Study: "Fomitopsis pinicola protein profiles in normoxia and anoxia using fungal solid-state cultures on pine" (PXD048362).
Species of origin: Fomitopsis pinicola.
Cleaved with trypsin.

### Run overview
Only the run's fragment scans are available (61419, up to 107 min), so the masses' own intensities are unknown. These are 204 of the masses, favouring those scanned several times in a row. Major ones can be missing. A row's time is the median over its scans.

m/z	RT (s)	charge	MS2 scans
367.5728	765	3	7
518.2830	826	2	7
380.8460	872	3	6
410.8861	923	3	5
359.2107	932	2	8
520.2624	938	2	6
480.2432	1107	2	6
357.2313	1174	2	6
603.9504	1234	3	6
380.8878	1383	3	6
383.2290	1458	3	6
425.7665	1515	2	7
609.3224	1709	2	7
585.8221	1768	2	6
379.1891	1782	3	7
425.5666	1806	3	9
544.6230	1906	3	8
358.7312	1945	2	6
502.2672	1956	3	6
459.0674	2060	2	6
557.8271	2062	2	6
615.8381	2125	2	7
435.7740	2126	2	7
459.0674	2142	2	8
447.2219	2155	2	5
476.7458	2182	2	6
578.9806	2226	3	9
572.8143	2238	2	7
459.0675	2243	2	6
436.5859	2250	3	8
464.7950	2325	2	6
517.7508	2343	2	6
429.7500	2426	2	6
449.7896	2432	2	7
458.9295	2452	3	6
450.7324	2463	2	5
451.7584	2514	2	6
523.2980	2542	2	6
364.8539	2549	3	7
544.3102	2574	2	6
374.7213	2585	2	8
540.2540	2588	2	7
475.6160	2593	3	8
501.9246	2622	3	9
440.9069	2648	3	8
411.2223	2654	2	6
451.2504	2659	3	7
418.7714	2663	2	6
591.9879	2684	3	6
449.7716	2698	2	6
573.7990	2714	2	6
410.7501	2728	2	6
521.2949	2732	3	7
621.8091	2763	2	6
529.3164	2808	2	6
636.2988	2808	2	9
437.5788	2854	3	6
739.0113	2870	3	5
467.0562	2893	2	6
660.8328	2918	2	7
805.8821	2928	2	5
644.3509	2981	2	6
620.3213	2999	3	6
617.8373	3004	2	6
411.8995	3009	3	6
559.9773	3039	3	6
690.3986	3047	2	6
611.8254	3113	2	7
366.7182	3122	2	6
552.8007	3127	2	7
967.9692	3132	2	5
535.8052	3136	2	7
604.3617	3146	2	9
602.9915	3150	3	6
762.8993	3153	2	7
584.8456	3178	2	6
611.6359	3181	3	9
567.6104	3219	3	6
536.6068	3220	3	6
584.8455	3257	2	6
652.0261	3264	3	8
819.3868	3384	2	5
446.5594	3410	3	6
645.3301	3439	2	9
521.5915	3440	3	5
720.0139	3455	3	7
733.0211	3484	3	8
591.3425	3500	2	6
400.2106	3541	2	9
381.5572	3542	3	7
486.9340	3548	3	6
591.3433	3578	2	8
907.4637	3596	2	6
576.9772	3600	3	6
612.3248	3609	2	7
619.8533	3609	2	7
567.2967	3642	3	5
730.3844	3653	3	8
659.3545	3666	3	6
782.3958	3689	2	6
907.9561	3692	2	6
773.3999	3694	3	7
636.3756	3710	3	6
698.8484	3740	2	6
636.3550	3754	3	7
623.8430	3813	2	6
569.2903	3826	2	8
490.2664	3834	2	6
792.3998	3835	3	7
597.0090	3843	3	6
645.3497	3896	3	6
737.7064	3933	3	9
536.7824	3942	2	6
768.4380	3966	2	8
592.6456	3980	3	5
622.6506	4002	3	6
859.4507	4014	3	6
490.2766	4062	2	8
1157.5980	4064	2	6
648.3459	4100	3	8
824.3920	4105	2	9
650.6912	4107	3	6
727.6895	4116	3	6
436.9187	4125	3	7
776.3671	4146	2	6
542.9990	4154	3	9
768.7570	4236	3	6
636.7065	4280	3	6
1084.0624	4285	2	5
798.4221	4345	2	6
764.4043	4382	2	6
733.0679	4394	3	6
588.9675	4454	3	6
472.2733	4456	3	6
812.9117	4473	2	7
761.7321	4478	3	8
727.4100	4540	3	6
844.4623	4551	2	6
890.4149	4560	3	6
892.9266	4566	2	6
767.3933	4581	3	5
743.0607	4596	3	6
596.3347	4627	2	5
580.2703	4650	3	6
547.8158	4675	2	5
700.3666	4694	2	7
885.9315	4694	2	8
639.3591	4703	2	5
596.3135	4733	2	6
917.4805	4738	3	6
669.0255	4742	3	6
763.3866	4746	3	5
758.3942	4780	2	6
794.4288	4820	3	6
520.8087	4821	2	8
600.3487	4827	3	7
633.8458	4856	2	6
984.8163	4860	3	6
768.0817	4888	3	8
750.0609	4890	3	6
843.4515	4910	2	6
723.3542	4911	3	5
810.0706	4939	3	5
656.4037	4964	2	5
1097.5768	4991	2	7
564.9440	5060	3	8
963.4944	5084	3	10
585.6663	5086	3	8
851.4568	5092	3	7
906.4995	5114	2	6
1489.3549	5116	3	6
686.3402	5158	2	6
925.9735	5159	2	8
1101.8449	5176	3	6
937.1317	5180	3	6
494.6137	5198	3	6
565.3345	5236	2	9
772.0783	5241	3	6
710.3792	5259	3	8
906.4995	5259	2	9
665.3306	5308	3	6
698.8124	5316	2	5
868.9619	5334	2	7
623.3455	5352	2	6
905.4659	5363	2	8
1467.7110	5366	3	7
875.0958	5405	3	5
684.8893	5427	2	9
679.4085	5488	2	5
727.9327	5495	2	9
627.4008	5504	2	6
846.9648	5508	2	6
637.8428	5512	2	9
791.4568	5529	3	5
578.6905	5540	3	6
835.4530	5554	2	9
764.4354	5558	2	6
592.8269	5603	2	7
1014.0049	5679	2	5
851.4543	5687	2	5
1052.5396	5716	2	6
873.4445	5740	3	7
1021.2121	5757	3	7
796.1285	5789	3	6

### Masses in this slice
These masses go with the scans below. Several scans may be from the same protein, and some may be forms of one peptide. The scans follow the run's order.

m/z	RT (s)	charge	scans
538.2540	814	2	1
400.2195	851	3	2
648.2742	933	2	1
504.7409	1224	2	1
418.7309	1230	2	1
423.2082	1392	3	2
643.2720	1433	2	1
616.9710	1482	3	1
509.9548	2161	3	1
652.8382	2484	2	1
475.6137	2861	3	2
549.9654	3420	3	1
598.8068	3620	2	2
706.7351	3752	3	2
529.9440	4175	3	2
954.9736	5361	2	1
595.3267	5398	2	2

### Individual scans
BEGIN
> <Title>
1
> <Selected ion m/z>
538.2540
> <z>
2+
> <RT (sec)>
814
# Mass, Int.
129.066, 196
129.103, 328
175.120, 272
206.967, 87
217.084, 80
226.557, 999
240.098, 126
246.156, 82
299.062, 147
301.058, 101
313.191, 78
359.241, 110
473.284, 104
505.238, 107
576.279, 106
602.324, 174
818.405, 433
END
What each peak is: y1+ +R 175.120, y2+ +A 246.156, y3+ +L 359.241, y4+ +N 473.284, y5+ +E 602.324, y7+ +SE 818.405, b2-H2O+ 240.098
Match: EQSEENLAR - firm
From: diphthine methyl ester synthase (FOMPIDRAFT_1118258, S8FW14, Fomitopsis schrenkii)

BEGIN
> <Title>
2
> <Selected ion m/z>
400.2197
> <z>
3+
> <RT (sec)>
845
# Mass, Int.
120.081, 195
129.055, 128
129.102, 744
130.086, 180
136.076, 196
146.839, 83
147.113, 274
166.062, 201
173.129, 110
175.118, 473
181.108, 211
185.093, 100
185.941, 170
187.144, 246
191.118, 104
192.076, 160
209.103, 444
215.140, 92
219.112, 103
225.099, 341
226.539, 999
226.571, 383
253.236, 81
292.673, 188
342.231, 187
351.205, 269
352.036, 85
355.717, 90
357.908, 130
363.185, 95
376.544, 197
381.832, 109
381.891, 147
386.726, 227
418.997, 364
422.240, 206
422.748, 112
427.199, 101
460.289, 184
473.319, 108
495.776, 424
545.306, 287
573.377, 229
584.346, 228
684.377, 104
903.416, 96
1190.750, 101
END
What each peak is: y1+ +R 175.118, y6++ 351.205, y7++ +A 386.726, y8++ +A 422.240, y9++ +F 495.776, b2+ +AH 209.103, y6-NH3+ 684.377, a2+ 181.108, immonium F 120.081
Match: AHFAAPSSVRR - firm
From: KOW domain-containing protein (FOMPIDRAFT_1154752, S8G7B9, Fomitopsis schrenkii)

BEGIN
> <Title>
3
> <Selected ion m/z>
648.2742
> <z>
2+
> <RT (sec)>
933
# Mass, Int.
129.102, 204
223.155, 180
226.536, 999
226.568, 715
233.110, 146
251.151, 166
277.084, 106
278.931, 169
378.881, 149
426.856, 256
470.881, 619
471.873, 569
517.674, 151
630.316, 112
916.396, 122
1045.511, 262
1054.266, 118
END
What each peak is: y2+ +VD 233.110, b9+ 916.396
Match: NGKSGEDVEM[Oxidation]VD - tentative
From: KOW domain-containing protein (FOMPIDRAFT_1154752, S8G7B9, Fomitopsis schrenkii), if the peptide is right

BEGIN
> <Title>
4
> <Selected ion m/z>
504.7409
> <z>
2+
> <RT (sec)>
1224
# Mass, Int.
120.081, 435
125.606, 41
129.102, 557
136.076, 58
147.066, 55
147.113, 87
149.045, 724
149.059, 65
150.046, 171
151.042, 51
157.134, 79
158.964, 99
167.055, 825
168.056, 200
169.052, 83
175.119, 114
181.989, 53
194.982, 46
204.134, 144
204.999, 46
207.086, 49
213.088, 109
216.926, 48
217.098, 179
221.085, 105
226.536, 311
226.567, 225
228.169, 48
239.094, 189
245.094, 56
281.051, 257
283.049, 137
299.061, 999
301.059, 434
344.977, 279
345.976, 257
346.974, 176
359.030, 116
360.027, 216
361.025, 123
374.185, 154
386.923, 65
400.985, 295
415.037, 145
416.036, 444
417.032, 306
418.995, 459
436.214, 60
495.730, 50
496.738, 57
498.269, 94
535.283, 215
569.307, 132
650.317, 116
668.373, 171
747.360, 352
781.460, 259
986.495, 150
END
What each peak is: y1+ +R 175.119, y4+ +SSS 436.214, y5+ +V 535.283, y7+ +PD 747.360, y7++ 374.185, b2-NH3+ 245.094, prec-H2O++ 495.730, immonium F 120.081
Match: FNPDVSSSR - good
From: KOW domain-containing protein (FOMPIDRAFT_1154752, S8G7B9, Fomitopsis schrenkii)
Another precursor seems to contribute: VKIVAPPER, charge 2, m/z 504.81; its peaks: b2+ 228.169, y4+ 498.269, y5+ 569.307, y6+ 668.373, y7+ 781.460

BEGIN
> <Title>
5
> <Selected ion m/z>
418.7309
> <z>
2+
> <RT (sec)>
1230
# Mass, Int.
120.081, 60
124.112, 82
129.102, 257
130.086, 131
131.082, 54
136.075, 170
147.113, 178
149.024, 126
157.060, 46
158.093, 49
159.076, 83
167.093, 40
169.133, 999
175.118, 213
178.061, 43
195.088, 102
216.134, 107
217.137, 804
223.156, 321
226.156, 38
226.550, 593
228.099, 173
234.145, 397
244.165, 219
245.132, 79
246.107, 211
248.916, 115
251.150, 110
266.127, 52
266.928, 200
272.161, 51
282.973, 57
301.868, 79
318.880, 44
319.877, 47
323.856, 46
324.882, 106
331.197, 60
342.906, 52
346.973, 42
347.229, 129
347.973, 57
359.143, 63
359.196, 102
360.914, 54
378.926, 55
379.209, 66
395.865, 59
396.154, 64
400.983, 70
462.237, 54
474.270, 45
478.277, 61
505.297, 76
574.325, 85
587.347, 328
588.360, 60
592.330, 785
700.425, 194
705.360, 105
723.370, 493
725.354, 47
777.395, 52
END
What each peak is: y1+ +K 147.113, y2+ +S 234.145, y3+ +L 347.229, y5+ +SA 505.297, y6+ +S 592.330, y7+ +M 723.370, b2+ +IM 245.132, y1-H2O+ 129.102, y1-NH3+ 130.086, y2-H2O+ 216.134, y6-H2O+ 574.325, y7-H2O+ 705.360, a2+ 217.137, internal SSA-H2O 228.099, internal SSA 246.107, internal SAL 272.161
Match: IMSSALSK - firm
From: KOW domain-containing protein (FOMPIDRAFT_1154752, S8G7B9, Fomitopsis schrenkii)

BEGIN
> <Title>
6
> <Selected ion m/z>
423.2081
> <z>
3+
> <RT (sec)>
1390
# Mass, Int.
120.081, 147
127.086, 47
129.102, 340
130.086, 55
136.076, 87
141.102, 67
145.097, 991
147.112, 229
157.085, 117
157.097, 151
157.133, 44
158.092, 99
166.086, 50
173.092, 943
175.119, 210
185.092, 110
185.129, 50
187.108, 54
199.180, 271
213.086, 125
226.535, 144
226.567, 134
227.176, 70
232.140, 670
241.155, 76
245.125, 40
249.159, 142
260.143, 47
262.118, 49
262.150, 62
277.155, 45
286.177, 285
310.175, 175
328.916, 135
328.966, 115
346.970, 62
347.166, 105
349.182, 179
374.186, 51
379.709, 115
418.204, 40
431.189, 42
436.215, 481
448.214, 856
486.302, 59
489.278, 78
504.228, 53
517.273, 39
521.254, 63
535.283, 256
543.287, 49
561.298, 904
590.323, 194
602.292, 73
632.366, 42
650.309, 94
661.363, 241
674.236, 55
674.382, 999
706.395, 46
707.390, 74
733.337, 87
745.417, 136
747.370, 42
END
Relative to scan 4, the neutral mass is about 259.14 Da heavier. Shared peaks include scan 4's y1+, y4+, y5+, y7+ and y7++.
What each peak is: y1+ +R 175.119, y2+ +S 262.150, y3+ +S 349.182, y4+ +S 436.215, y5+ +V 535.283, y6+ +D 650.309, y7+ +P 747.370, y7++ 374.186, b2+ +MK 260.143, b4+ +FN 521.254, b6+ +PD 733.337, y1-NH3+ 158.092, y2-NH3+ 245.125, y4-H2O+ 418.204, y5-H2O+ 517.273, b4-NH3+ 504.228, immonium F 120.081
Match: MKFNPDVSSSR - firm
From: KOW domain-containing protein (FOMPIDRAFT_1154752, S8G7B9, Fomitopsis schrenkii)
Another precursor seems to contribute: TALITDGR, charge 2, m/z 423.74; its peaks: b2+ 173.092, y2+ 232.140, b3+ 286.177, y3+ 347.166, y4+ 448.214, y5+ 561.298, y6+ 674.382, y7+ 745.417

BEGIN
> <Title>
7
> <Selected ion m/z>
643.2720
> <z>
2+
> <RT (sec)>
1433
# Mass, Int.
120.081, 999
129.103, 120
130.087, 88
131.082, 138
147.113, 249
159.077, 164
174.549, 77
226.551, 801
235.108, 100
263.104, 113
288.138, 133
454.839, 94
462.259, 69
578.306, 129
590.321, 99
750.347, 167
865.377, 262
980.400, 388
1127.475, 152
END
What each peak is: y1+ +K 147.113, y4+ +DTV 462.259, y5+ +Q 590.321, y6+ +C[Carbamidomethyl] 750.347, y7+ +D 865.377, y8+ +D 980.400, y9+ +F 1127.475, b2+ +GT 159.077, y1-H2O+ 129.103, y1-NH3+ 130.087, b3-H2O+ 288.138, a2+ 131.082, internal FD-CO 235.108, internal FD 263.104, immonium F 120.081
Match: GTFDDC[Carbamidomethyl]QDTVK - firm
From: threonine synthase (FOMPIDRAFT_1035557, S8EFZ7, Fomitopsis schrenkii)

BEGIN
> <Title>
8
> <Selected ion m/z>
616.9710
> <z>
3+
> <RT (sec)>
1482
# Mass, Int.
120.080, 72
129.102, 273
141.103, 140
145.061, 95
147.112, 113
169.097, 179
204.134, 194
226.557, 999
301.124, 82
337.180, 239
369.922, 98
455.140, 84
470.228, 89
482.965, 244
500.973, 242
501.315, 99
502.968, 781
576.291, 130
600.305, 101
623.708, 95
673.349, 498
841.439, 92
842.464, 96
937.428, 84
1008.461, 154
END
What each peak is: y1+ +K 147.112, y2+ +G 204.134, y6+ 576.291, y7+ +P 673.349, y7++ 337.180, y9+ +PA 841.439, b2+ +SG 145.061, b9+ 937.428, b10+ +A 1008.461, y1-H2O+ 129.102
Match: SGAYEKVDSAPAPAVSDGK - good
From: threonine synthase (FOMPIDRAFT_1035557, S8EFZ7, Fomitopsis schrenkii)

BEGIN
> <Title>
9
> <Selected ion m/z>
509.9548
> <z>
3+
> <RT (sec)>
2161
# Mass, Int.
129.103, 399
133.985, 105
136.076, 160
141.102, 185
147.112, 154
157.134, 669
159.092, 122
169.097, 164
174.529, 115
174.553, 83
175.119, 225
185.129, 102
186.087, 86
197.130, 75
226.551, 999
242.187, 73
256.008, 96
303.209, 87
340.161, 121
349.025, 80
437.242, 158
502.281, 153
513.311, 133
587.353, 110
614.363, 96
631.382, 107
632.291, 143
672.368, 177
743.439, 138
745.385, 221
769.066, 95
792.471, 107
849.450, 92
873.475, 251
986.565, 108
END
What each peak is: y1+ +R 175.119, y6+ 632.291, y7+ +I 745.385, y8+ +K 873.475, y8++ 437.242, y9+ +I 986.565, y13++ 672.368, b2+ +AI 185.129, a2+ 157.134
Match: AIGQTAIKIDAAAER - good
From: AP complex subunit beta (FOMPIDRAFT_150931, S8FCD4, Fomitopsis schrenkii)

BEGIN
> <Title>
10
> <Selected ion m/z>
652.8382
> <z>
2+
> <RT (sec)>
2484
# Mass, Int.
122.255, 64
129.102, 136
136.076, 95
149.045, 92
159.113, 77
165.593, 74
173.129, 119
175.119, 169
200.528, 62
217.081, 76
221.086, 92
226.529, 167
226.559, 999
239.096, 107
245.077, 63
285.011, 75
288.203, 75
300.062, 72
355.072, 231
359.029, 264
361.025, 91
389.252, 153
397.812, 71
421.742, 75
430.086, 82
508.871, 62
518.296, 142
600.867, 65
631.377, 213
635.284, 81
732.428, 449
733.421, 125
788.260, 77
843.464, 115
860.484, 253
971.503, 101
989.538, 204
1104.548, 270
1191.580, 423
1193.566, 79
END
What each peak is: y1+ +R 175.119, y2+ +I 288.203, y3+ +T 389.252, y4+ +E 518.296, y5+ +L 631.377, y6+ +T 732.428, y7+ +Q 860.484, y8+ +E 989.538, y9+ +D 1104.548, y10+ +S 1191.580, y7-NH3+ 843.464, y7-H2O++ 421.742, y8-H2O+ 971.503, a2+ 173.129, internal DE-CO 217.081, internal DE 245.077
Match: ISDEQTLETIR - firm
From: threonine synthase (FOMPIDRAFT_1035557, S8EFZ7, Fomitopsis schrenkii)

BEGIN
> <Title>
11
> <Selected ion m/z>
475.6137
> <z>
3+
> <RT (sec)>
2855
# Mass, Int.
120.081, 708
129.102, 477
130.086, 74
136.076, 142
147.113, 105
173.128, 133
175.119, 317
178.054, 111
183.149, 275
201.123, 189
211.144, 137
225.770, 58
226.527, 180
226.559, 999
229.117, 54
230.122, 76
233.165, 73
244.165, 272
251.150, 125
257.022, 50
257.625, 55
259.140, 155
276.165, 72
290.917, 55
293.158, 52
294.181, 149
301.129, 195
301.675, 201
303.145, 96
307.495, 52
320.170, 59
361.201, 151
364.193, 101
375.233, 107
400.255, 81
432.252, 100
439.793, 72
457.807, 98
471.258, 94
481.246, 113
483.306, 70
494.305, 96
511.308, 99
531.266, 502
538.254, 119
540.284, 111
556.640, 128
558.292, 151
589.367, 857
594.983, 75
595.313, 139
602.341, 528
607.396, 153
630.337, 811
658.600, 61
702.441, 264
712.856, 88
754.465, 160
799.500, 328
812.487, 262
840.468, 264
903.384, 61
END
What each peak is: y1+ +K 147.113, y2+ +P 244.165, y4+ +LH 494.305, y5+ +I 607.396, y6+ +F 754.465, b5+ 471.258, b6+ +S 558.292, y1-H2O+ 129.102, y1-NH3+ 130.086, y3-NH3+ 364.193, b3-H2O++ 120.081, b6-H2O+ 540.284
Match: GKADVSIFILHPK - firm
From: threonine synthase (FOMPIDRAFT_1035557, S8EFZ7, Fomitopsis schrenkii)

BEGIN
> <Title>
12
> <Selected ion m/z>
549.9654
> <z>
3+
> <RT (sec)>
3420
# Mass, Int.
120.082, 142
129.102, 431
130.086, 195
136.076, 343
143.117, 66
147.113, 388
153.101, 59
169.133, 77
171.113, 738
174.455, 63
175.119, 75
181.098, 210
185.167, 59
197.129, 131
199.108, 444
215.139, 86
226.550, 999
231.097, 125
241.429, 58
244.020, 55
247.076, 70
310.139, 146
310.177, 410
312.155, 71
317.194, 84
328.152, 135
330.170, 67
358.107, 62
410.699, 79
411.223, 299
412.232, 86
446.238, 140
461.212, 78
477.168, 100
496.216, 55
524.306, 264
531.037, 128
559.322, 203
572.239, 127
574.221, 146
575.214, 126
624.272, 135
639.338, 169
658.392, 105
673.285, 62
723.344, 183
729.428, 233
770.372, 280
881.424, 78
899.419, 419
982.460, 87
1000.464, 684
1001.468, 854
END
What each peak is: y1+ +R 175.119, y3+ +AA 317.194, y4+ +E 446.238, y5+ +L 559.322, y6+ +V 658.392, y7+ +A 729.428, b5+ 496.216, b6+ +Q 624.272, b7+ +V 723.344, b8++ +P 410.699
Match: SDGHVQVPVAVLEAAR - good
From: threonine synthase (FOMPIDRAFT_1035557, S8EFZ7, Fomitopsis schrenkii)

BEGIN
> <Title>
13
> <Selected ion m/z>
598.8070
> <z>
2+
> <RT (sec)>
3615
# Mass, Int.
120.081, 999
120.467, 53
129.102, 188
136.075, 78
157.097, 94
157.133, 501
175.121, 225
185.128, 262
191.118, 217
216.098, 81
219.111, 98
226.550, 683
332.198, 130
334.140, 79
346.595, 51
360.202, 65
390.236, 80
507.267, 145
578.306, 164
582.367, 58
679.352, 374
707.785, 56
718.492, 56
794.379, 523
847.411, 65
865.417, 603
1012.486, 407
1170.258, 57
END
What each peak is: y1+ +R 175.121, y3+ +NA 360.202, y4+ +F 507.267, y5+ +A 578.306, y6+ +T 679.352, y7+ +D 794.379, y8+ +A 865.417, y9+ +F 1012.486, b2+ +AL 185.128, b3+ +F 332.198, y8-H2O+ 847.411, a2+ 157.133, internal FA-CO 191.118, internal FA 219.111, internal FAD 334.140, immonium F 120.081
Match: ALFADTAFNAR - firm
From: threonine synthase (FOMPIDRAFT_1035557, S8EFZ7, Fomitopsis schrenkii)

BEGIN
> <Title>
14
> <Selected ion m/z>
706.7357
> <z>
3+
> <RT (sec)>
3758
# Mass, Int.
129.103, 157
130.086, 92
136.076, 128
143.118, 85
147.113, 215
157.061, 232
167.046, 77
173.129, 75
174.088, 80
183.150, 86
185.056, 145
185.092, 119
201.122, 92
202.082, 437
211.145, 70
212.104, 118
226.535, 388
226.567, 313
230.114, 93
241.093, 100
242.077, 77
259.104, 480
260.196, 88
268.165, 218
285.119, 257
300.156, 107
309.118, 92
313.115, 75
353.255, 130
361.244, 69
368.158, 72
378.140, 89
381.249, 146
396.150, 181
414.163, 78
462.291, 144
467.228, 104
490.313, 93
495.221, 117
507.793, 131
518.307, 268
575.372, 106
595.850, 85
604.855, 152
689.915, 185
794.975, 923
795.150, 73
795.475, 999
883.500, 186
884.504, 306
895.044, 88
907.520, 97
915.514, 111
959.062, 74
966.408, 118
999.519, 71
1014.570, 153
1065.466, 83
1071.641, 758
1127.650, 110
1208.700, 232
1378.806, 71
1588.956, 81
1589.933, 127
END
What each peak is: y1+ +K 147.113, y2+ +I 260.196, y3+ +T 361.244, y4+ +T 462.291, y5+ +I 575.372, y10+ 1071.641, y11+ +H 1208.700, y11++ 604.855, y13+ +GI 1378.806, y13++ 689.915, y15+ +PI 1588.956, y15++ 794.975, y17++ +TV 895.044, y19++ +GA 959.062, b2+ +SN 202.082, b3+ +G 259.104, y1-H2O+ 129.103, y1-NH3+ 130.086, y11-H2O++ 595.850, b2-NH3+ 185.056, b3-H2O+ 241.093, b3-NH3+ 242.077, b4-NH3+ 313.115, b5-NH3+ 414.163, a2+ 174.088, internal TV-CO 173.129, internal PI-CO 183.150, internal PS 185.092, internal TV 201.122, internal PI 211.145, internal GAT-H2O 212.104, internal GAT 230.114, internal PIG 268.165, internal PIGI 381.249, internal PIGIH 518.307, y15++ M+1 795.475
Match: SNGATVPIGIHPSNVVITTIK - firm
From: KOW domain-containing protein (FOMPIDRAFT_1154752, S8G7B9, Fomitopsis schrenkii)

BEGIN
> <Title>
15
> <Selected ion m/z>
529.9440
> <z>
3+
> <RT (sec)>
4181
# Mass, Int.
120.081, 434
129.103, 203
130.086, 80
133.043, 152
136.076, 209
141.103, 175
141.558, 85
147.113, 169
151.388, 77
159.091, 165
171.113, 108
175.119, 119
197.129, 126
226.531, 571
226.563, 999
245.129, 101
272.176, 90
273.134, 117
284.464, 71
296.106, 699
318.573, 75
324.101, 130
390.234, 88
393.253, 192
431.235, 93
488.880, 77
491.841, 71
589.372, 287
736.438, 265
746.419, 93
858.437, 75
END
What each peak is: nothing assigned
Match: unidentified

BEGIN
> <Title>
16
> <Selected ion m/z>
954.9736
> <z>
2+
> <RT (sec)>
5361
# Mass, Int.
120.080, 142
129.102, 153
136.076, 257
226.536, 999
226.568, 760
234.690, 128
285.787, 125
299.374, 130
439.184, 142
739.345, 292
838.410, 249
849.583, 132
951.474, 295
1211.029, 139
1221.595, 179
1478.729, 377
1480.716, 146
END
What each peak is: y6+ 739.345, y7+ +V 838.410, y8+ +L 951.474, y13+ 1478.729, immonium F 120.080
Match: ETLSPAMDILVSSNFER - good
From: threonine synthase (FOMPIDRAFT_1035557, S8EFZ7, Fomitopsis schrenkii)

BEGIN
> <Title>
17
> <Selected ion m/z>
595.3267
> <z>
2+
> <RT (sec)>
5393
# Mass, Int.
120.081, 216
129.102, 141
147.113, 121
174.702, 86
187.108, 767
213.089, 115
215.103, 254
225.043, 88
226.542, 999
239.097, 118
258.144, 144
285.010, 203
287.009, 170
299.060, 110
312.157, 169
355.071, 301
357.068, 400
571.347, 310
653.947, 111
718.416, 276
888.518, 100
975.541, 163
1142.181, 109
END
What each peak is: y1+ +K 147.113, y5+ 571.347, y6+ +F 718.416, y8+ +GL 888.518, y9+ +S 975.541, b2+ +DV 215.103, y1-H2O+ 129.102, a2+ 187.108, internal PD 213.089, internal SGL 258.144, internal PDV 312.157, immonium F 120.081
Match: DVSGLFPDVLK - firm
From: AP complex subunit beta (FOMPIDRAFT_150931, S8FCD4, Fomitopsis schrenkii)

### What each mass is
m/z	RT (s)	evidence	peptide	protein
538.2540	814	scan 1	EQSEENLAR	diphthine methyl ester synthase (S8FW14)
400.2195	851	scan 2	AHFAAPSSVRR	KOW domain-containing protein (S8G7B9)
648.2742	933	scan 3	NGKSGEDVEM[Oxidation]VD (uncertain)	KOW domain-containing protein (S8G7B9), if the peptide is right
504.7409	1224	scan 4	FNPDVSSSR	KOW domain-containing protein (S8G7B9)
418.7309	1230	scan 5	IMSSALSK	KOW domain-containing protein (S8G7B9)
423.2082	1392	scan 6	MKFNPDVSSSR	KOW domain-containing protein (S8G7B9)
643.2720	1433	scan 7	GTFDDC[Carbamidomethyl]QDTVK	threonine synthase (S8EFZ7)
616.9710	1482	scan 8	SGAYEKVDSAPAPAVSDGK	threonine synthase (S8EFZ7)
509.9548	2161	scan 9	AIGQTAIKIDAAAER	AP complex subunit beta (S8FCD4)
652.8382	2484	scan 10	ISDEQTLETIR	threonine synthase (S8EFZ7)
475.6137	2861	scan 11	GKADVSIFILHPK	threonine synthase (S8EFZ7)
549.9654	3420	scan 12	SDGHVQVPVAVLEAAR	threonine synthase (S8EFZ7)
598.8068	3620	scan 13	ALFADTAFNAR	threonine synthase (S8EFZ7)
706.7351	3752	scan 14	SNGATVPIGIHPSNVVITTIK	KOW domain-containing protein (S8G7B9)
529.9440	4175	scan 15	no label	-
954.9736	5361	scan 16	ETLSPAMDILVSSNFER	threonine synthase (S8EFZ7)
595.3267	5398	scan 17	DVSGLFPDVLK	AP complex subunit beta (S8FCD4)

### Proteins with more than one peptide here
- Scans 2, 4, 5, 6 and 14: 5 peptides of KOW domain-containing protein (FOMPIDRAFT_1154752, S8G7B9, Fomitopsis schrenkii). These scans cover residues 1-11, 17-27, 29-36 and 89-109 of its 137 residues. Scan 3 may belong here too.
- Scans 7, 8, 10, 11, 12, 13 and 16: 7 peptides of threonine synthase (FOMPIDRAFT_1035557, S8EFZ7, Fomitopsis schrenkii). These scans cover residues 164-176, 202-223, 305-323, 331-347, 379-394 and 402-412 of its 524 residues.
- Scans 9 and 17: 2 peptides of AP complex subunit beta (FOMPIDRAFT_150931, S8FCD4, Fomitopsis schrenkii). These scans cover residues 44-54 and 377-391 of its 728 residues.